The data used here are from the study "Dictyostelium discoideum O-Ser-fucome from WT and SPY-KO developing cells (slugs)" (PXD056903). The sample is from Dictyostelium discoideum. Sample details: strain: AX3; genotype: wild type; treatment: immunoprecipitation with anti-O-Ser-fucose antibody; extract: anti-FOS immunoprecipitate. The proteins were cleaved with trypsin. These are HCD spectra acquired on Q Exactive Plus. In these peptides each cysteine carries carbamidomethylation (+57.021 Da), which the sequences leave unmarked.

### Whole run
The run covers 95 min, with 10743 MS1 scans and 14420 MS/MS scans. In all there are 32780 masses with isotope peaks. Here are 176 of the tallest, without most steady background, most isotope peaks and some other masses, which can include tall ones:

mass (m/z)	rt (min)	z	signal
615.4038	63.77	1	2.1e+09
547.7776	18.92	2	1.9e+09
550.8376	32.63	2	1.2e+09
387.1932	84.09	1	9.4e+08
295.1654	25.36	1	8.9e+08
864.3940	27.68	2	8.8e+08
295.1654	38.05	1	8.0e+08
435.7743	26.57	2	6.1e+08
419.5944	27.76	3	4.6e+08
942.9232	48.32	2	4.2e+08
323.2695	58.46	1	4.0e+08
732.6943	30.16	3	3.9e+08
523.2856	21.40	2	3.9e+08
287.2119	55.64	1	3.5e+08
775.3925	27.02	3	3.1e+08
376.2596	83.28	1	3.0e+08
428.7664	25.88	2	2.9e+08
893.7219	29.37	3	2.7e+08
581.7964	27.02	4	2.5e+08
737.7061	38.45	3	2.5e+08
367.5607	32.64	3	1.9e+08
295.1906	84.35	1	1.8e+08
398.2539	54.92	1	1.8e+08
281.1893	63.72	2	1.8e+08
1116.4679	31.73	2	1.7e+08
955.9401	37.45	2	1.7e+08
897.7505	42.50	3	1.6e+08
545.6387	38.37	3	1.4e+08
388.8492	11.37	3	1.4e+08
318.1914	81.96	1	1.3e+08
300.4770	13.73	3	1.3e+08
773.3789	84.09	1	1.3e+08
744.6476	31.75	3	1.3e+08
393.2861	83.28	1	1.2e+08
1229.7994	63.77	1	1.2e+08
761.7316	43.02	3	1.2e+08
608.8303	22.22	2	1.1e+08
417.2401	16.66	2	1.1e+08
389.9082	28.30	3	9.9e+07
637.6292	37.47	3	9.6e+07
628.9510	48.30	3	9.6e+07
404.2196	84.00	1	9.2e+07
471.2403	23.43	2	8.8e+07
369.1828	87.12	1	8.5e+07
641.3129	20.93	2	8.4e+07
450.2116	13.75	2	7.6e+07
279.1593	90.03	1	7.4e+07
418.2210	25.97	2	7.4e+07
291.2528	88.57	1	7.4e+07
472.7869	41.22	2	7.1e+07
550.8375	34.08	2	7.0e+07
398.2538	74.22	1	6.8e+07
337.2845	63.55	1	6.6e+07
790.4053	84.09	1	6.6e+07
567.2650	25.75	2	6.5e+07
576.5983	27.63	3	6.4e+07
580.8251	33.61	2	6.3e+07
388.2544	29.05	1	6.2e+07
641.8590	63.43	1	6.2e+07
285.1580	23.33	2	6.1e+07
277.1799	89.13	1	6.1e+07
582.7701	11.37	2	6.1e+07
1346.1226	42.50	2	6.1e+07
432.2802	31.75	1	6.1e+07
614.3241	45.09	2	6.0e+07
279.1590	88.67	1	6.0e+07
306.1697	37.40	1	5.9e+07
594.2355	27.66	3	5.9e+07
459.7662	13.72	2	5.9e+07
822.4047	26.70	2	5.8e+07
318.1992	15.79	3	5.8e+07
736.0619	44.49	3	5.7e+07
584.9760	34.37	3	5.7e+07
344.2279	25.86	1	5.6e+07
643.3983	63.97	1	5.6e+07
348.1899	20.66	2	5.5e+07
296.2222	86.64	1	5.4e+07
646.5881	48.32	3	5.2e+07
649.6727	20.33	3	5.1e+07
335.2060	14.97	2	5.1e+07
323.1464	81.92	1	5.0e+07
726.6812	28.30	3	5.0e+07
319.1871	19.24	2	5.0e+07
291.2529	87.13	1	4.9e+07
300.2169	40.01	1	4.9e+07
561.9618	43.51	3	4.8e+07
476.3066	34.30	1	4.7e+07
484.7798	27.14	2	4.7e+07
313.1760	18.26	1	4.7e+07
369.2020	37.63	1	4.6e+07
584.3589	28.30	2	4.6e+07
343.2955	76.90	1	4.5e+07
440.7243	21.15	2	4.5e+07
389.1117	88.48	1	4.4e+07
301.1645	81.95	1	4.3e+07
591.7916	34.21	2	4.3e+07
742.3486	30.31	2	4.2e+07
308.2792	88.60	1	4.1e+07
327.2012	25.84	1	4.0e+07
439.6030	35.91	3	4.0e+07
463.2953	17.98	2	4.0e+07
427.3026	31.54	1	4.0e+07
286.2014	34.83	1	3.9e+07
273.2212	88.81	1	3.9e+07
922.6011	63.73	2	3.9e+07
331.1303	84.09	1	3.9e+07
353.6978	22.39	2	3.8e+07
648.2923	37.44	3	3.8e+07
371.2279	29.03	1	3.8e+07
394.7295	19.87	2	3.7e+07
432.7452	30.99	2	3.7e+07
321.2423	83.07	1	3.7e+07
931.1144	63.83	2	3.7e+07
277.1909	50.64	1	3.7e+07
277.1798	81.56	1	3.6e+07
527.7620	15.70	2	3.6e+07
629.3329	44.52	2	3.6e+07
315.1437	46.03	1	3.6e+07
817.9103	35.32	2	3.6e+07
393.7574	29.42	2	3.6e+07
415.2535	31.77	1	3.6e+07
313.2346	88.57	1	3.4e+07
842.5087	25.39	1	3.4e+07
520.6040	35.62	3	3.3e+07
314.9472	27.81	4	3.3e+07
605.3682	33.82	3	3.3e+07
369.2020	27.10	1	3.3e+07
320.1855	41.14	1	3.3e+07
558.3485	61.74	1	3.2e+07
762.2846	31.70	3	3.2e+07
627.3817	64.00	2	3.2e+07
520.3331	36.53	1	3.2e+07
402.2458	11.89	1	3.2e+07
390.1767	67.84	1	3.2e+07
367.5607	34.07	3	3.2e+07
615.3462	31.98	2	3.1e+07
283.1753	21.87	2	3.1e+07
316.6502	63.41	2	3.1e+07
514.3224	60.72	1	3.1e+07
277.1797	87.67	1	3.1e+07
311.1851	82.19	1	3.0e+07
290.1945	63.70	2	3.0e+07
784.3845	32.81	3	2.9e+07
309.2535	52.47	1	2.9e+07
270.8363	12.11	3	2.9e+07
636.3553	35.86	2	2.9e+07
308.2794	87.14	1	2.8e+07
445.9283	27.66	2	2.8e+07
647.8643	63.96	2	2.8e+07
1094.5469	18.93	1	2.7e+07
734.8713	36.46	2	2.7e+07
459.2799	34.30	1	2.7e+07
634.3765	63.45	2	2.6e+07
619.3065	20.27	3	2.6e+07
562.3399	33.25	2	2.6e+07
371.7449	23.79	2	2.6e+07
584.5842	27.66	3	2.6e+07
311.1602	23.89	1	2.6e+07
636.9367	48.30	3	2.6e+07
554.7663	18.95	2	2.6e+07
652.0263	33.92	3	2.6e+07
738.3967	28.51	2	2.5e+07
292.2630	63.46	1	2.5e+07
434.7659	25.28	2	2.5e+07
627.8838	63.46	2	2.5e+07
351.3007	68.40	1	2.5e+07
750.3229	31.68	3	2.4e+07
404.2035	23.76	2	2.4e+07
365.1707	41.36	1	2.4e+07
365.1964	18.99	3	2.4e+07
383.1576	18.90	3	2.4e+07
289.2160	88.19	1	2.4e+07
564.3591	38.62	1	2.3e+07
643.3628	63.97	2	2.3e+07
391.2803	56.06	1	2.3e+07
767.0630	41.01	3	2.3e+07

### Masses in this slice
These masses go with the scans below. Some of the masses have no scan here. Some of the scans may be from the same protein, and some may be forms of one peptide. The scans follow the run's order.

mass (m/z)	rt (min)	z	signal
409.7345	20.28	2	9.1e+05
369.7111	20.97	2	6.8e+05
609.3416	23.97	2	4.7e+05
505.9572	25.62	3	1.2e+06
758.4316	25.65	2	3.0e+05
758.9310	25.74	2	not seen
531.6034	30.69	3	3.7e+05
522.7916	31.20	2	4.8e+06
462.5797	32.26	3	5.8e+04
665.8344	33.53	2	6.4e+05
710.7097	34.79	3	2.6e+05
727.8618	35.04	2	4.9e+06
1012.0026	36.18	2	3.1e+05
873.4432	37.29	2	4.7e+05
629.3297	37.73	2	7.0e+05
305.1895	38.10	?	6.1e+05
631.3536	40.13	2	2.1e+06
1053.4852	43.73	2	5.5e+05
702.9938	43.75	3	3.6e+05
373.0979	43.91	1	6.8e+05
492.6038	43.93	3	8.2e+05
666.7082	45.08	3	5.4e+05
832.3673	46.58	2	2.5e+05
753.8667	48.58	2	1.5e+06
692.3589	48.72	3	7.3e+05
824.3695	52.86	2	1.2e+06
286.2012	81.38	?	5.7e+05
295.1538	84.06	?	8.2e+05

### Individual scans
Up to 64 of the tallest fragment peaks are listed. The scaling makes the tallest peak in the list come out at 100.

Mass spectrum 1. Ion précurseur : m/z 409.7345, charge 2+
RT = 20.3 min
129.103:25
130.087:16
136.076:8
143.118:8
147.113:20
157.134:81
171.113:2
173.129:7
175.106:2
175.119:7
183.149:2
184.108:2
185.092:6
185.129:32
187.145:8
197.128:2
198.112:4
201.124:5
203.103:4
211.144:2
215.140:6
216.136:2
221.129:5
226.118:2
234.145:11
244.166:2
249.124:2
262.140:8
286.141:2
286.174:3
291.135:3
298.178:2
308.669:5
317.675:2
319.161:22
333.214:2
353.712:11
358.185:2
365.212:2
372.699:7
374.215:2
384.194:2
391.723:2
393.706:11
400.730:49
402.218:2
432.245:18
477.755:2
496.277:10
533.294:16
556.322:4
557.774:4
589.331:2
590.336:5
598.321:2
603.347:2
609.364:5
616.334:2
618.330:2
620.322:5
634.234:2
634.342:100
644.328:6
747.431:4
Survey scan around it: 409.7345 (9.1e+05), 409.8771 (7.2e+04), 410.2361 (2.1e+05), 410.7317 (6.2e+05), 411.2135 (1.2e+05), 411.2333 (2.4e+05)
What it could be: {"ALTTLGDK": "99%"}
Peak labels:
634.34	y6
157.13	a2
400.73	p-H2O++
185.13	b2
129.10	y1-H2O
319.16	y3
147.11	y1
432.25	y4
130.09	y1-NH3
533.29	y5
187.15	internal-LT-CO
262.14	y2
143.12	internal-LG-CO
215.14	internal-LT
185.09	internal-TT-H2O
308.67	y6-H2O++
747.43	y7
203.10	internal-TT
286.17	b3
286.14	internal-LGD
616.33	y6-H2O
317.68	y6++
197.13	internal-LT-H2O
374.22	y7++
171.11	internal-LG
365.21	y7-H2O++

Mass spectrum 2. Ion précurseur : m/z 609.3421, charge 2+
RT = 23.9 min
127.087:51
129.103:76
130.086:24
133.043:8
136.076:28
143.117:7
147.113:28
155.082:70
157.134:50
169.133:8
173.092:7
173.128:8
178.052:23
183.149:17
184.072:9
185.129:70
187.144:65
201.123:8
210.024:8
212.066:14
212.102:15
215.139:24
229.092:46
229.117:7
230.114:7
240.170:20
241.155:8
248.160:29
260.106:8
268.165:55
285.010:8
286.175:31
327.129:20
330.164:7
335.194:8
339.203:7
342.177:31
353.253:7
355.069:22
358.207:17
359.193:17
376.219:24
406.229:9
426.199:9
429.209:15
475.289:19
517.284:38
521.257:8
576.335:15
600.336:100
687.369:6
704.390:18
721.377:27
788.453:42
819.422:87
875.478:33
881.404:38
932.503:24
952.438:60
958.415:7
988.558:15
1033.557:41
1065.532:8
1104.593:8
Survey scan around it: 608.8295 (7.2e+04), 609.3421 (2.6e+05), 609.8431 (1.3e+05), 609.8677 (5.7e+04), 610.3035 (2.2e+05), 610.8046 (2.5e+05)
What it could be: {"LATIDQTVQTK": "99%"}
Peak labels:
600.34	p-H2O++
819.42	y7
129.10	y1-H2O
155.08	internal-AT-H2O
185.13	b2
187.14	internal-TI-CO
268.17	b3-H2O
157.13	a2
1033.56	y9
517.28	y9++
286.18	b3
248.16	y2
147.11	y1
932.50	y8
130.09	y1-NH3
376.22	y3
215.14	internal-TI
475.29	y4
704.39	y6
359.19	y3-NH3
358.21	y3-H2O
212.10	internal-QT-H2O
576.34	y5
201.12	internal-TV
173.13	internal-TV-CO
1104.59	y10
173.09	internal-AT
229.12	internal-ID
330.16	internal-TID
230.11	internal-QT
687.37	y6-NH3

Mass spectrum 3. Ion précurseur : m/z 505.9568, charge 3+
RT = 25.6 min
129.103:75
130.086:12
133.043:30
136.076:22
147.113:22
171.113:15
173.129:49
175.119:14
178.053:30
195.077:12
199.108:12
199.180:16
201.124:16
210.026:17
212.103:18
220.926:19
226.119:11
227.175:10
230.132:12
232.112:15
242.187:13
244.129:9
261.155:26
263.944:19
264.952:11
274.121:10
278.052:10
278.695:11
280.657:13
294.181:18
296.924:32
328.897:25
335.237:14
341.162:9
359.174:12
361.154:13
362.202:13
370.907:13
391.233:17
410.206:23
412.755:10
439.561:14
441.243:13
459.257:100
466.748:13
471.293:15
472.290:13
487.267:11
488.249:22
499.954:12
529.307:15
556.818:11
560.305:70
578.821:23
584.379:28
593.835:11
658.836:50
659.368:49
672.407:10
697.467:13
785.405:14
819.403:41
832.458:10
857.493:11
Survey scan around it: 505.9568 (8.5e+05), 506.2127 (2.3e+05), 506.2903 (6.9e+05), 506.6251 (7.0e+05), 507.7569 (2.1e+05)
What it could be: {"IKQTILCVTPTNK": "99%"}
Peak labels:
459.26	y4
129.10	y1-H2O
560.31	y5
659.37	y6
819.40	y7
133.04	imm C(cam)
584.38	b5
261.16	y2
410.21	y7++
147.11	y1
529.31	b9++
471.29	b4
466.75	y8++
280.66	y5++
441.24	y4-H2O
697.47	b6
362.20	y3
242.19	b2
361.15	internal-CVT
499.95	p-H2O+++
130.09	y1-NH3
230.13	y4++
857.49	b7
244.13	y2-NH3

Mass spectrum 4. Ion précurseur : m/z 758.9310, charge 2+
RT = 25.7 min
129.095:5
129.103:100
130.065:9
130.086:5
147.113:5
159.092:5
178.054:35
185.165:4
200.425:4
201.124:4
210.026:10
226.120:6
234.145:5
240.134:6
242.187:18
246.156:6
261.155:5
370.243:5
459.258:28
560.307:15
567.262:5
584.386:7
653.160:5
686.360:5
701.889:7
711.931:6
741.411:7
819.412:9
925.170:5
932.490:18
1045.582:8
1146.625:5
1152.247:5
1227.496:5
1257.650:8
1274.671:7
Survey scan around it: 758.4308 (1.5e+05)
What it could be: {"IKQTILCVTPTNK as its M+1 isotope": "99%"}
Peak labels:
129.10	y1-H2O
459.26	y4
242.19	b2
932.49	y8
560.31	y5
819.41	y7
1257.65	y11-NH3
1045.58	y9
584.39	b5
701.89	y12++
1274.67	y11
370.24	b3
1146.63	y10
261.16	y2
130.09	y1-NH3
147.11	y1

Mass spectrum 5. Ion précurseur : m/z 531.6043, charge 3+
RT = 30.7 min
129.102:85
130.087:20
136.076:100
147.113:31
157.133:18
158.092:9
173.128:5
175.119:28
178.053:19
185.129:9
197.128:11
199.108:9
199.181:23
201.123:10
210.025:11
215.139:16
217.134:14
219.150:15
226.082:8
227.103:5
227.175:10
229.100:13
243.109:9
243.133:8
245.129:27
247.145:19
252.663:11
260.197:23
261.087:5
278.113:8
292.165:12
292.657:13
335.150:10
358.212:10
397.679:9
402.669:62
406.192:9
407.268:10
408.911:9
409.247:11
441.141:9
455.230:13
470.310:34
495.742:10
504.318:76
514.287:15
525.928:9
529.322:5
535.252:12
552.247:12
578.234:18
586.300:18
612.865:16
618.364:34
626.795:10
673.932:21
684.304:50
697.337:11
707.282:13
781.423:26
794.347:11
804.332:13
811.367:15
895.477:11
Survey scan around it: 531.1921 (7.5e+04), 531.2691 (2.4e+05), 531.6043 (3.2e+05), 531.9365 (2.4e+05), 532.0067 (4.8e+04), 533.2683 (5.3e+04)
What it could be: {"KYYNQNYNPFLK as its M+1 isotope": "99%"}
Peak labels:
136.08	imm Y
129.10	y1-H2O
504.32	y4
618.36	y5
147.11	y1
781.42	y6
260.20	y2
130.09	y1-NH3
811.37	b6
455.23	b3
292.17	b2
552.25	b4-NH3
697.34	b5
794.35	b6-NH3
252.66	y4++
895.48	y7
358.21	internal-PFL
407.27	y3
397.68	b6-NH3++
406.19	b6++

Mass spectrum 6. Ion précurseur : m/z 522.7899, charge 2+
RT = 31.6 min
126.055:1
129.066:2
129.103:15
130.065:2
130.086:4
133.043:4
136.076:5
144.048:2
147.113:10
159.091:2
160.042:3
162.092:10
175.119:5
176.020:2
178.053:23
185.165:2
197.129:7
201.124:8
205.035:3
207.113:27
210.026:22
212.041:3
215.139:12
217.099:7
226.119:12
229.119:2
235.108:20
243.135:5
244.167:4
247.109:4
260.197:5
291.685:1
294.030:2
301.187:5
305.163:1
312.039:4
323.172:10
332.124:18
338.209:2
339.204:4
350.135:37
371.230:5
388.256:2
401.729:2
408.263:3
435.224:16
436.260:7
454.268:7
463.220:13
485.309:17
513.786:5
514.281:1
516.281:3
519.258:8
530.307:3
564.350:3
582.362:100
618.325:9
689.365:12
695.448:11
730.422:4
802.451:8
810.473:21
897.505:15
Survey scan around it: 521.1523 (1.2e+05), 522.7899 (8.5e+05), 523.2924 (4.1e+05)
What it could be: {"FSDLPPQLK": "99%"}
Peak labels:
582.36	y5
350.14	b3
207.11	a2
810.47	y7
235.11	b2
332.12	b3-H2O
485.31	y4
435.22	a4
129.10	y1-H2O
897.51	y8
463.22	b4
226.12	internal-PQ
695.45	y6
147.11	y1
323.17	internal-PPQ
201.12	internal-DL-CO
217.10	b2-H2O
371.23	y3-NH3
513.79	p-H2O++
260.20	y2
130.09	y1-NH3
339.20	internal-PQL
229.12	internal-DL
388.26	y3
291.69	y5++
514.28	p-NH3++

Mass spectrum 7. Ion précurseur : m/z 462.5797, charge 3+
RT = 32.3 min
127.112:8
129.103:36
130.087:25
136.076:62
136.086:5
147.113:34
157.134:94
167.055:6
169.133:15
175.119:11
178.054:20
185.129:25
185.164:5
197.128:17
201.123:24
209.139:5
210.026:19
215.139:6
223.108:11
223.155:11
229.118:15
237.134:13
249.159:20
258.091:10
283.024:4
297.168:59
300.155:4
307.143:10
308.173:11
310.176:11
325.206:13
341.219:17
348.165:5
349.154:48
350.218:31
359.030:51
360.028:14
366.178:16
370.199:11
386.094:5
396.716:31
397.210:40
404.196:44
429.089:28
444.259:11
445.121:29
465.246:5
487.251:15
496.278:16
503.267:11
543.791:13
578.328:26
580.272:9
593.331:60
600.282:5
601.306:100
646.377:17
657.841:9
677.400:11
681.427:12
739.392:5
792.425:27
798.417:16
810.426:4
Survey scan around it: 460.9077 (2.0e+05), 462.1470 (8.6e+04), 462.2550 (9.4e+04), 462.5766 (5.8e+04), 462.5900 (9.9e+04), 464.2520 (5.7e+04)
What it could be: {"ALDLYAHVVPCK": "99%"}
Peak labels:
601.31	y10++
157.13	a2
136.08	imm Y
404.20	y3
129.10	y1-H2O
147.11	y1
185.13	b2
130.09	y1-NH3
487.25	y8++
543.79	y9++
503.27	y4
370.20	y6++
308.17	internal-AHV
307.14	y2
657.84	y11++
739.39	y6
300.16	b3
810.43	y7

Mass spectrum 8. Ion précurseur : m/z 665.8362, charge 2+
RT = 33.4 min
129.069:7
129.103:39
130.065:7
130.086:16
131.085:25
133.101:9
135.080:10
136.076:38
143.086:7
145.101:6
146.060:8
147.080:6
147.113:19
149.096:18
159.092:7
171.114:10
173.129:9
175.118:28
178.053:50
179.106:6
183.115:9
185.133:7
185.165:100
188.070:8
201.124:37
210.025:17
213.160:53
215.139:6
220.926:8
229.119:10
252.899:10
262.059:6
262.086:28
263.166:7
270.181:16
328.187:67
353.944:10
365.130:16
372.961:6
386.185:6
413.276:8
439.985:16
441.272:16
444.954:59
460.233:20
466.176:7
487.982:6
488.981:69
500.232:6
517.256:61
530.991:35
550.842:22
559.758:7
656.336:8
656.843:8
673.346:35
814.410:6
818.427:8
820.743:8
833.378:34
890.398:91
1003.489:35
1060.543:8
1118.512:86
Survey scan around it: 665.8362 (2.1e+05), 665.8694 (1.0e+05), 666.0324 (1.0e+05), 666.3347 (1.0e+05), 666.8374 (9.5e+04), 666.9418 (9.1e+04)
What it could be: {"VIDIGCGVGGPMR": "99%"}
Peak labels:
185.17	a2
890.40	y9
1118.51	y11
328.19	b3
517.26	y5
213.16	b2
201.12	internal-ID-CO
673.35	y7
1003.49	y10
833.38	y8
175.12	y1
460.23	y4
441.27	b4
171.11	internal-IG
229.12	internal-ID
413.28	a4
559.76	y11++
814.41	b8
386.19	y3-NH3
500.23	y5-NH3

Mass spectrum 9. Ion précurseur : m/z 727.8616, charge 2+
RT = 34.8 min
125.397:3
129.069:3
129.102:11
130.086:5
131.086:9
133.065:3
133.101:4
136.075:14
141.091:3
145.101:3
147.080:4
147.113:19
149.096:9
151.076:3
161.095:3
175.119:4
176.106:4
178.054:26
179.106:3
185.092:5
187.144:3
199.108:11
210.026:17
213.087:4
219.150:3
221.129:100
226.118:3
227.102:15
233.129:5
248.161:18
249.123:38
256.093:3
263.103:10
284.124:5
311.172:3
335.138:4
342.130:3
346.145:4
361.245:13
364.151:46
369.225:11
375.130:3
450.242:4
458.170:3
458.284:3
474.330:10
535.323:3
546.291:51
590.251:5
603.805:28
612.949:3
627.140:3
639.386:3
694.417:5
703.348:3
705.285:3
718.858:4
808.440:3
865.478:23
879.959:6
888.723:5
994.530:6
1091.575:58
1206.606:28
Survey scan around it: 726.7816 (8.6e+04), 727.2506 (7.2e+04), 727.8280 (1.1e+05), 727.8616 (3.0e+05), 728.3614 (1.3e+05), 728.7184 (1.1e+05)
What it could be: {"TFDPEGNGYILTK": "99%"}
Peak labels:
221.13	a2
1091.58	y10
546.29	y10++
364.15	b3
249.12	b2
603.81	y11++
1206.61	y11
865.48	y8
147.11	y1
248.16	y2
227.10	internal-PE
136.08	imm Y
361.25	y3
129.10	y1-H2O
199.11	internal-PE-CO
474.33	y4
263.10	internal-FD
994.53	y9
130.09	y1-NH3
590.25	b5
694.42	y6
284.12	internal-PEG
185.09	internal-DP-CO
213.09	internal-DP
718.86	p-H2O++
335.14	internal-NGY
342.13	internal-DPE

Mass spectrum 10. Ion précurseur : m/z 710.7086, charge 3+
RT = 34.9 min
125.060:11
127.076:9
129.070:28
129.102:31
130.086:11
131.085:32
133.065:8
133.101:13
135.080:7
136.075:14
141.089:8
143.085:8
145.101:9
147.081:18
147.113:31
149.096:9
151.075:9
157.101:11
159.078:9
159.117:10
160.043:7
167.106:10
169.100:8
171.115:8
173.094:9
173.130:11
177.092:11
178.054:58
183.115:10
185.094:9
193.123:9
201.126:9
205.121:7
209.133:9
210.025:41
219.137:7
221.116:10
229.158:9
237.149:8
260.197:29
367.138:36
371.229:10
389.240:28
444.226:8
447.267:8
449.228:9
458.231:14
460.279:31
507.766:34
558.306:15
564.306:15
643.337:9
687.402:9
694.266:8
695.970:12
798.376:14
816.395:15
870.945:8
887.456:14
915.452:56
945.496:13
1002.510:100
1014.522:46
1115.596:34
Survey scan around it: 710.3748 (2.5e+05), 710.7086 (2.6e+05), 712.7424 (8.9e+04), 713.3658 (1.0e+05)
What it could be: {"LNREESSVVLGEEQVAELK as its M+1 isotope": "99%"}
Peak labels:
1002.51	y9
915.45	b8
1014.52	b9
507.77	b9++
1115.60	y10
147.11	y1
460.28	y4
129.10	y1-H2O
260.20	y2
389.24	y3
816.40	b7
564.31	b10++
558.31	y10++
458.23	b8++
887.46	a8
798.38	b7-H2O
945.50	y8
130.09	y1-NH3
371.23	y3-H2O
449.23	b8-H2O++
687.40	y6
870.95	b16++
171.12	internal-LG

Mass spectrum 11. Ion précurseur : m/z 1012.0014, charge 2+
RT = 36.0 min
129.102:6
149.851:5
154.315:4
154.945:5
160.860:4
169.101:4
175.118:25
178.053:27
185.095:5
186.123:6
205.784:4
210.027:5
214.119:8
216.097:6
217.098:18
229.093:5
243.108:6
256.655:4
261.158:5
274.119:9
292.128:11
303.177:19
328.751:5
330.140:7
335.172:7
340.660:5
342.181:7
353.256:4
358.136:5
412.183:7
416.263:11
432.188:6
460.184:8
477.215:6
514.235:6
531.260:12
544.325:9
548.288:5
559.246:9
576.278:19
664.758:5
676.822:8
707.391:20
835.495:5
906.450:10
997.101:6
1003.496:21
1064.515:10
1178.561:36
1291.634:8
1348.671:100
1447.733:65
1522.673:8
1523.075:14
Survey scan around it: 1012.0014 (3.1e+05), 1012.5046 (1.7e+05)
What it could be: {"FSGANVVGLNNNEYQIQR": "99%"}
Peak labels:
1348.67	y11
1447.73	y12
1178.56	y9
175.12	y1
1003.50	p-NH3++
707.39	y5
303.18	y2
576.28	b6
217.10	b2-H2O
292.13	b3
416.26	y3
1064.52	y8
544.33	y4
559.25	b6-NH3
274.12	b3-H2O
214.12	internal-NV
1291.63	y10
460.18	b5-NH3
330.14	internal-SGAN
186.12	internal-NV-CO
477.22	b5
216.10	internal-SGA
243.11	internal-GAN
548.29	a6
229.09	internal-NN
358.14	internal-NNE

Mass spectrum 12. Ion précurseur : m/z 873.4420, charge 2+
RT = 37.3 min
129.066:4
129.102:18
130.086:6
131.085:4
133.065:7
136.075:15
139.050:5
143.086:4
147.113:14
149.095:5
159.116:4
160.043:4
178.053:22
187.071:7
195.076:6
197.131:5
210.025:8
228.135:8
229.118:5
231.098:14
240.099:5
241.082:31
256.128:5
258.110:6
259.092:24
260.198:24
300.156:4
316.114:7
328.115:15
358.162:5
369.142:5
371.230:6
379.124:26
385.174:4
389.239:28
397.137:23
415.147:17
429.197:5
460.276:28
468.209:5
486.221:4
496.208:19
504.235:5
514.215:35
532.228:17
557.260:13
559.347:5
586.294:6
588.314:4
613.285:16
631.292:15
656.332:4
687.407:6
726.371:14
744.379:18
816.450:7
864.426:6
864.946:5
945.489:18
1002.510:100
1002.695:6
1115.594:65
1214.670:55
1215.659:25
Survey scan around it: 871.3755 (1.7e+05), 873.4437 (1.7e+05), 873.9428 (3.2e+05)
What it could be: {"EESSVVLGEEQVAELK": "99%"}
Peak labels:
1002.51	y9
1115.59	y10
1214.67	y11
514.22	b5-H2O
241.08	b2-H2O
460.28	y4
389.24	y3
259.09	b2
260.20	y2
744.38	b7
129.10	y1-H2O
945.49	y8
532.23	b5
415.15	b4-H2O
613.29	b6-H2O
631.29	b6
328.12	b3-H2O
231.10	a2
726.37	b7-H2O
147.11	y1
228.14	internal-QV
187.07	internal-GE
816.45	y7
316.11	internal-GEE
258.11	internal-EQ
864.43	p-H2O++
371.23	y3-H2O
687.41	y6
130.09	y1-NH3
240.10	internal-EQ-H2O
559.35	y5
429.20	internal-LGEE
486.22	internal-EEQV
300.16	internal-LGE

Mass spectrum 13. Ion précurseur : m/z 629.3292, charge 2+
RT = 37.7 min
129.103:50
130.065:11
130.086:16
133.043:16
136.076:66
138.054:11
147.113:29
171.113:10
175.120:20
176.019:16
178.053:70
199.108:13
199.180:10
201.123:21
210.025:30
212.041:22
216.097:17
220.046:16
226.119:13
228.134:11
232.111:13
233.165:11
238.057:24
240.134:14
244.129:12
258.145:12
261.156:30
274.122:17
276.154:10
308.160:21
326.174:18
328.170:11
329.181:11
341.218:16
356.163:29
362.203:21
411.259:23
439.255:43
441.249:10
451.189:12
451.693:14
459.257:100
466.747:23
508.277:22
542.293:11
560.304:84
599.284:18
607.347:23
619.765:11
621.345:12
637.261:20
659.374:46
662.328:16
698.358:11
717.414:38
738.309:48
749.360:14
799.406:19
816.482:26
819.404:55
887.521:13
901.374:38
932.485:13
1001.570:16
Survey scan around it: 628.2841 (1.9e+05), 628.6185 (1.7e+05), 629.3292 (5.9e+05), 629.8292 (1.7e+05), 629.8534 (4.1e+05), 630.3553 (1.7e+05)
Relative to scan 3, this peptide measures about 258.20 Da lighter. Recurring here: scan 3's y1, y2, y3, y4, y5, y6, y7 and y8++. Shifted by that mass: that scan's b5 to 326.17 (b3 here), b6 to 439.26 (b4 here), b7 to 599.28 (b5 here).
What it could be: {"(pyro)-QTILCVTPTNK": "99%"}
Peak labels:
459.26	y4
560.30	y5
819.40	y7
129.10	y1-H2O
659.37	y6
439.26	b4
261.16	y2
147.11	y1
466.75	y8++
411.26	a4
362.20	y3
308.16	b3-H2O
799.41	b7
326.17	b3
599.28	b5
133.04	imm C(cam)
130.09	y1-NH3
932.49	y8
244.13	y2-NH3
542.29	y5-H2O
698.36	b6
441.25	y4-H2O

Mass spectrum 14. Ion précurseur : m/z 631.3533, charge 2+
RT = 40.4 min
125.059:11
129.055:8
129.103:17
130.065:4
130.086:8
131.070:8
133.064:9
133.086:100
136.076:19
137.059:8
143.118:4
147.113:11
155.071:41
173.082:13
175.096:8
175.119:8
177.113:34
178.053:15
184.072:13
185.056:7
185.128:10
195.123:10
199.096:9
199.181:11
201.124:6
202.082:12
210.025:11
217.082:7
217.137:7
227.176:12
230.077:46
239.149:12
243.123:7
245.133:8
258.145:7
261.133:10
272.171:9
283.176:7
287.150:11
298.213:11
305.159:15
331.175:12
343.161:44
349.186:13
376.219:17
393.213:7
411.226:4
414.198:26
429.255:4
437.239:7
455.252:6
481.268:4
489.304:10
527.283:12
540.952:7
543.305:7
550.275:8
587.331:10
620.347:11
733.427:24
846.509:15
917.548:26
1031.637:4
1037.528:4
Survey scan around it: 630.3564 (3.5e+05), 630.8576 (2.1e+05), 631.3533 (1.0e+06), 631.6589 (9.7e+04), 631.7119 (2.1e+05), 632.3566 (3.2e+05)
What it could be: {"NDIAIIMITQK as its M+2 isotope": "90%"}
Peak labels:
230.08	b2
343.16	b3
917.55	y8
414.20	b4
733.43	y6
129.10	y1-H2O
376.22	y3
846.51	y7
202.08	a2
527.28	b5
620.35	y5
298.21	internal-IAI
147.11	y1
489.30	y4
130.09	y1-NH3
258.15	y2-NH3
429.26	internal-AIIM

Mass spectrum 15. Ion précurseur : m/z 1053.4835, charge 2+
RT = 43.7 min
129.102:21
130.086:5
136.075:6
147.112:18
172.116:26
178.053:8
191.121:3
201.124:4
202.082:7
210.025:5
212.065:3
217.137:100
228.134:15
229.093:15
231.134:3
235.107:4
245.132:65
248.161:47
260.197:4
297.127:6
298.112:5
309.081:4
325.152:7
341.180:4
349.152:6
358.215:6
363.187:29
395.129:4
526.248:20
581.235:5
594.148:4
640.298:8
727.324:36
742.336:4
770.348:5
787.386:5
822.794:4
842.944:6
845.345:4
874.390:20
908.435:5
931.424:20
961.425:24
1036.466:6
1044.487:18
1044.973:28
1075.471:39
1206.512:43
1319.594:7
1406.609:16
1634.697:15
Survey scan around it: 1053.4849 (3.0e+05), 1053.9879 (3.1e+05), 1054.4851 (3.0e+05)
What it could be: {"MIINNNSLMNSFSNYDTK": "99%"}
Peak labels:
217.14	a2
245.13	b2
248.16	y2
1206.51	y10
1075.47	y9
727.32	y6
363.19	y3
1044.97	p-NH3++
961.43	y8
129.10	y1-H2O
874.39	y7
526.25	y4
931.42	y16++
1044.49	p-H2O++
147.11	y1
1406.61	y12
1634.70	y14
229.09	internal-NN
228.13	internal-IN
640.30	y5
1319.59	y11
202.08	internal-NS
358.22	b3
349.15	internal-NSF
136.08	imm Y
787.39	b7
130.09	y1-NH3
770.35	b7-NH3
201.12	internal-SL
235.11	internal-SF
231.13	y2-NH3

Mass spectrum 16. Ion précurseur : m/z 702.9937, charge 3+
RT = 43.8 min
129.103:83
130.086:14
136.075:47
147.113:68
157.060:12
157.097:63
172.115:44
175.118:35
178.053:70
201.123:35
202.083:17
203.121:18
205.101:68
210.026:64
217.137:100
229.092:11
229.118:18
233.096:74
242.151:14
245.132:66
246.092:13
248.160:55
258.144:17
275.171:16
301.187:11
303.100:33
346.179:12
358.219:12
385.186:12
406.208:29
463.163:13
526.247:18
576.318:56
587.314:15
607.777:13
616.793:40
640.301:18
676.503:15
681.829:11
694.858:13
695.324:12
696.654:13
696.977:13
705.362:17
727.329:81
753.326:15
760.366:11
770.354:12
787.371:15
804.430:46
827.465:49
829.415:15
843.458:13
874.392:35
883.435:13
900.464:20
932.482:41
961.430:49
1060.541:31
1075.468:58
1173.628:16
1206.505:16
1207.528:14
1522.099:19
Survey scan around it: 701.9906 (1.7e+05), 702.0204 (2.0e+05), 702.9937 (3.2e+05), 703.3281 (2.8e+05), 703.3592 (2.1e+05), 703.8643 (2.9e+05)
What it could be: {"MIINNNSLMNSFSNYDTK as its M+1 isotope": "99%"}
Peak labels:
217.14	a2
129.10	y1-H2O
727.33	y6
147.11	y1
245.13	b2
1075.47	y9
248.16	y2
961.43	y8
136.08	imm Y
874.39	y7
900.46	b8
640.30	y5
526.25	y4
1206.51	y10
787.37	b7
130.09	y1-NH3
883.44	b8-NH3
696.65	p-H2O+++
696.98	p-NH3+++
770.35	b7-NH3
358.22	b3

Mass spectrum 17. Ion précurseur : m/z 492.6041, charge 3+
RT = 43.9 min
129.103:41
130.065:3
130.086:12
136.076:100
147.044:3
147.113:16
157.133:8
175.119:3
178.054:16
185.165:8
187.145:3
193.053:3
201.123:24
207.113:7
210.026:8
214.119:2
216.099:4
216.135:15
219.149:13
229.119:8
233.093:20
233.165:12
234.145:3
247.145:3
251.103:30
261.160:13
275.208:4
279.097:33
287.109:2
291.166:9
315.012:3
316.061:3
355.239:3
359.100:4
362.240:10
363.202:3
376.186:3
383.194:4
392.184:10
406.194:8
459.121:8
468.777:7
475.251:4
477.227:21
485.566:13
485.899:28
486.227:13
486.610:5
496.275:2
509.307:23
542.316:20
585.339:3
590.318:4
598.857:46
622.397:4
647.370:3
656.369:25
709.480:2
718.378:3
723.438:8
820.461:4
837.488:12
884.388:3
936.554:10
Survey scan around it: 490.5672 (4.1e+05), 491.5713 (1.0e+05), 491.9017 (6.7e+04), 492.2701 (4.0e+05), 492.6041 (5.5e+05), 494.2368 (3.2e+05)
What it could be: {"YDLFVNTLFSKK as its M+1 isotope": "99%"}
Peak labels:
136.08	imm Y
598.86	y10++
129.10	y1-H2O
279.10	b2
251.10	a2
656.37	y11++
201.12	internal-DL-CO
509.31	y4
542.32	y9++
147.11	y1
216.14	internal-SK
219.15	internal-FV-CO
261.16	internal-LF
837.49	y7
233.17	internal-LF-CO
130.09	y1-NH3
362.24	y3
936.55	y8
392.18	b3
229.12	internal-DL
723.44	y6
468.78	y8++
216.10	internal-NT
622.40	y5
820.46	y7-NH3
275.21	y2
376.19	internal-DLF
363.20	internal-FSK
247.15	internal-FV
647.37	y11-H2O++
214.12	internal-VN

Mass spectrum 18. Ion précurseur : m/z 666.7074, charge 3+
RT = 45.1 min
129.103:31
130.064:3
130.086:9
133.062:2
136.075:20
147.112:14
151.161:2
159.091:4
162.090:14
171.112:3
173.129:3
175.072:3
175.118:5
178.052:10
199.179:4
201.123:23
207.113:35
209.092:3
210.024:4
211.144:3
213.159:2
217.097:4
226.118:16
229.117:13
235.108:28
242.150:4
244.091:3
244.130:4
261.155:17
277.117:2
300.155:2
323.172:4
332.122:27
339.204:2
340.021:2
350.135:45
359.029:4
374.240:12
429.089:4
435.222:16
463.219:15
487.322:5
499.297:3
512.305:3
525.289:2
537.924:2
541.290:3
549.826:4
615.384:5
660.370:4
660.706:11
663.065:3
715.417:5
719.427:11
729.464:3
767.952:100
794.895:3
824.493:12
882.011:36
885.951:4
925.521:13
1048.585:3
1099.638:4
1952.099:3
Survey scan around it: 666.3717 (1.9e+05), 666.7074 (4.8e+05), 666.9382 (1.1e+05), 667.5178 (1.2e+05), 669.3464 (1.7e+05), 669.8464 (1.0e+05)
What it could be: {"FSDLPPQLKNELQILNK as its M+1 isotope": "99%"}
Peak labels:
767.95	y13++
350.14	b3
882.01	y15++
207.11	a2
129.10	y1-H2O
235.11	b2
332.12	b3-H2O
201.12	internal-DL-CO
261.16	y2
435.22	a4
226.12	internal-PQ
463.22	b4
147.11	y1
925.52	y16++
229.12	internal-DL
824.49	y14++
374.24	y3
719.43	y12++
660.71	p-NH3+++
130.09	y1-NH3
615.38	y5
487.32	y4
244.13	y2-NH3
242.15	internal-QL
217.10	b2-H2O
660.37	p-H2O+++
323.17	internal-PPQ
1099.64	y9
244.09	internal-NE
211.14	internal-LP
339.20	internal-PQL

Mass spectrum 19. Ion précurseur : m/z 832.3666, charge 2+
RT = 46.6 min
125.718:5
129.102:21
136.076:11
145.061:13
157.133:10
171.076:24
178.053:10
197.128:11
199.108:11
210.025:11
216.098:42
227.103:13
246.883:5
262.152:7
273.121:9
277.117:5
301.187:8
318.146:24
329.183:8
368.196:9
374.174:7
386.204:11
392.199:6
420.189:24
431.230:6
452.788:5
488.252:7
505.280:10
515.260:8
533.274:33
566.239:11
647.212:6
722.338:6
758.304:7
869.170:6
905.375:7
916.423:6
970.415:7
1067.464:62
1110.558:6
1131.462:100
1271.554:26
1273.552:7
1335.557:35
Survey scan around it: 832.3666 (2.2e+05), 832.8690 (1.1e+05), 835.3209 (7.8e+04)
What it could be: {"SGAIGFPEFM(ox)SMMSR": "35%", "SGAIGFPEFMSMM(ox)SR": "35%", "SGAIGFPEFMSM(ox)MSR": "30%"}
Peak labels for the leading candidate:
1131.46	y9
1067.46	y9-CH4SO
216.10	b3
1335.56	y11
533.27	b6
1271.55	b12
145.06	b2
227.10	internal-PE
199.11	internal-PE-CO
386.20	b5
566.24	y9++
505.28	a6
368.20	b5-H2O
515.26	b6-H2O
301.19	a4
329.18	b4
374.17	internal-FPE
758.30	y6
262.15	y2
970.42	y8-CH4SO
905.38	y7
277.12	internal-EF

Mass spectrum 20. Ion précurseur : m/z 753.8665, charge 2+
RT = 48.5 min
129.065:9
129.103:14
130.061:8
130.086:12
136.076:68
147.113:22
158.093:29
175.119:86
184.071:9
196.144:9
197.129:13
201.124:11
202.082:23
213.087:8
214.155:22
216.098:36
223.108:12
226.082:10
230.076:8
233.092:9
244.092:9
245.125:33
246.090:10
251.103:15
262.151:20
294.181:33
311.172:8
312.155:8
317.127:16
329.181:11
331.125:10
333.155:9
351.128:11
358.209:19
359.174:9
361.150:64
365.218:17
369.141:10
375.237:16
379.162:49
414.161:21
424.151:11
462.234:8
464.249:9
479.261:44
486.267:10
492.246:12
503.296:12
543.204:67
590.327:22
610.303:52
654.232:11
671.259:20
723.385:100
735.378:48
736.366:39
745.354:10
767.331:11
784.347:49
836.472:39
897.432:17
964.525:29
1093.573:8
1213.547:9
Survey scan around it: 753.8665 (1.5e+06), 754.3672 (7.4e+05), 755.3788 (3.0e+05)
What it could be: {"(pyro)-QTSNEQILMNAFK": "99%"}
Peak labels:
723.39	y6
543.20	b5
610.30	y5
784.35	b7
479.26	y4
836.47	y7
216.10	internal-NE-CO
294.18	y2
964.53	y8
202.08	internal-SN
147.11	y1
414.16	b4
671.26	b6
897.43	b8
365.22	y3
317.13	internal-MNA
129.10	y1-H2O
130.09	y1-NH3
654.23	b6-NH3
226.08	internal-NE-H2O
745.35	p-NH3++
331.13	internal-SNE
246.09	internal-MN
184.07	internal-SN-H2O
1213.55	b11
244.09	internal-NE
359.17	internal-LMN
333.16	internal-NAF
213.09	b2
462.23	y4-NH3
1093.57	y9

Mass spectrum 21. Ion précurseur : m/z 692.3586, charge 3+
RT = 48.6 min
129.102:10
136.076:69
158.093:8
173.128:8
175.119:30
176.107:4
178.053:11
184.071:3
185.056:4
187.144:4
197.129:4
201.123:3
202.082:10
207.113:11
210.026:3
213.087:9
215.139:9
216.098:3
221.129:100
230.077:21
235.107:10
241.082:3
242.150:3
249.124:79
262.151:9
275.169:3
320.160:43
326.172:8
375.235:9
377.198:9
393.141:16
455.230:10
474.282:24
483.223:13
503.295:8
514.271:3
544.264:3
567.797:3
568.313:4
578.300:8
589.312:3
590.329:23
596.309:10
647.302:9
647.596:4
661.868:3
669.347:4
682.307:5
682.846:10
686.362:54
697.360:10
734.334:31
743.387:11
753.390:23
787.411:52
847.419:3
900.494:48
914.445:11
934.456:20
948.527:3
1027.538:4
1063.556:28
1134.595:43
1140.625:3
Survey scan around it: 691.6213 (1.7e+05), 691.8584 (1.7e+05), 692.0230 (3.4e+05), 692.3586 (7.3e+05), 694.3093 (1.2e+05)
What it could be: {"LTEAELQELLSISENEQK as its M+1 isotope": "90%"}
Peak labels:
734.33	y6
934.46	y8
914.45	b8
129.10	y1-H2O
215.14	b2
647.30	y5
326.17	b3-H2O
197.13	b2-H2O
1027.54	b9
187.14	a2
847.42	y7
544.26	b5
275.17	y2
1140.63	b10

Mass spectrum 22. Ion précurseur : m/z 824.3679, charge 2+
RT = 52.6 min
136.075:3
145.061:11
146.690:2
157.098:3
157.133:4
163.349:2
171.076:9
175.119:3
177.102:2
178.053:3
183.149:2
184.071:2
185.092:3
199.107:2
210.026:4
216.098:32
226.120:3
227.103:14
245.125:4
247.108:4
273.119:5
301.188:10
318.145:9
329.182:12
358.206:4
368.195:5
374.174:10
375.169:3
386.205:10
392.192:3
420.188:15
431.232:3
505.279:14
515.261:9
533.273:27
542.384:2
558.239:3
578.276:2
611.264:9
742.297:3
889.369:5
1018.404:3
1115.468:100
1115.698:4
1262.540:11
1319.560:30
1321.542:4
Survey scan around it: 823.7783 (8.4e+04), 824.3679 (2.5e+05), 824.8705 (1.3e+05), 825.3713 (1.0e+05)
What it could be: {"SGAIGFPEFMSMMSR": "99%"}
Peak labels:
1115.47	y9
216.10	b3
1319.56	y11
533.27	b6
505.28	a6
227.10	internal-PE
329.18	b4
145.06	b2
1262.54	y10
386.21	b5
374.17	internal-FPE
301.19	a4
515.26	b6-H2O
611.26	y5
368.20	b5-H2O
889.37	y7
245.13	y2-NH3
358.21	a5
1018.40	y8
175.12	y1
558.24	y9++
742.30	y6
199.11	internal-PE-CO

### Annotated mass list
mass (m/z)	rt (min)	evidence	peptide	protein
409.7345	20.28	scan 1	ALTTLGDK	mlcR
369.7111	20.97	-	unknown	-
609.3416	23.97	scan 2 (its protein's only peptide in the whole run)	LATIDQTVQTK	Uncharacterized protein (Q54U57) (rests on one peptide)
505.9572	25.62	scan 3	IKQTILCVTPTNK	Uncharacterized protein (Q54XC5)
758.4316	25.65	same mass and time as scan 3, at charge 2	IKQTILCVTPTNK	Uncharacterized protein (Q54XC5)
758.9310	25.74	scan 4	IKQTILCVTPTNK as its M+1 isotope	Uncharacterized protein (Q54XC5)
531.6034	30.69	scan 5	KYYNQNYNPFLK as its M+1 isotope	Uncharacterized protein (Q54XC5)
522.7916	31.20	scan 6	FSDLPPQLK	Uncharacterized protein (Q54XC5)
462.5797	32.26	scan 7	ALDLYAHVVPCK	idhB
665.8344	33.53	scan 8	VIDIGCGVGGPMR	smt1
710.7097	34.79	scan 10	LNREESSVVLGEEQVAELK as its M+1 isotope	mlcR
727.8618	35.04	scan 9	TFDPEGNGYILTK	mlcR
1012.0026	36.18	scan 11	FSGANVVGLNNNEYQIQR	smt1
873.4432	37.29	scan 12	EESSVVLGEEQVAELK	mlcR
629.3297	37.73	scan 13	(pyro)-QTILCVTPTNK	Uncharacterized protein (Q54XC5)
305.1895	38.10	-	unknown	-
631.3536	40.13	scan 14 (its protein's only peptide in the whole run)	NDIAIIMITQK as its M+2 isotope	vatF (rests on one peptide)
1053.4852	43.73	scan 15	MIINNNSLMNSFSNYDTK	Uncharacterized protein (Q54XC5)
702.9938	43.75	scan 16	MIINNNSLMNSFSNYDTK as its M+1 isotope	Uncharacterized protein (Q54XC5)
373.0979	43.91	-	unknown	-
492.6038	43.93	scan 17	YDLFVNTLFSKK as its M+1 isotope	mlcR
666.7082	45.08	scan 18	FSDLPPQLKNELQILNK as its M+1 isotope	Uncharacterized protein (Q54XC5)
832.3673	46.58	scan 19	SGAIGFPEFM(ox)SMMSR (site uncertain)	mlcR
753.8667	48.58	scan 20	(pyro)-QTSNEQILMNAFK	mlcR
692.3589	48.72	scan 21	LTEAELQELLSISENEQK as its M+1 isotope	mlcR
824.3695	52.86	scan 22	SGAIGFPEFMSMMSR	mlcR
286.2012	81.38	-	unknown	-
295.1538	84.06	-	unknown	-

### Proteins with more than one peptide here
- Scans 1, 9, 10, 12, 17, 19, 20, 21 and 22: 8 peptides of Myosin regulatory light chain (mlcR, P13833). These scans cover residues 8-26, 73-87, 91-116, 121-146 and 150-161 of its 161 residues.
- Scans 3, 4, 5, 6, 13, 15, 16 and 18: 6 peptides of Uncharacterized protein (DDB_G0279045, Q54XC5). These scans cover residues 170-204, 285-297 and 347-358 of its 581 residues.
- Scans 8 and 11: 2 peptides of Probable cycloartenol-C-24-methyltransferase 1 (smt1, Q54I98). These scans cover residues 115-127 and 132-149 of its 354 residues.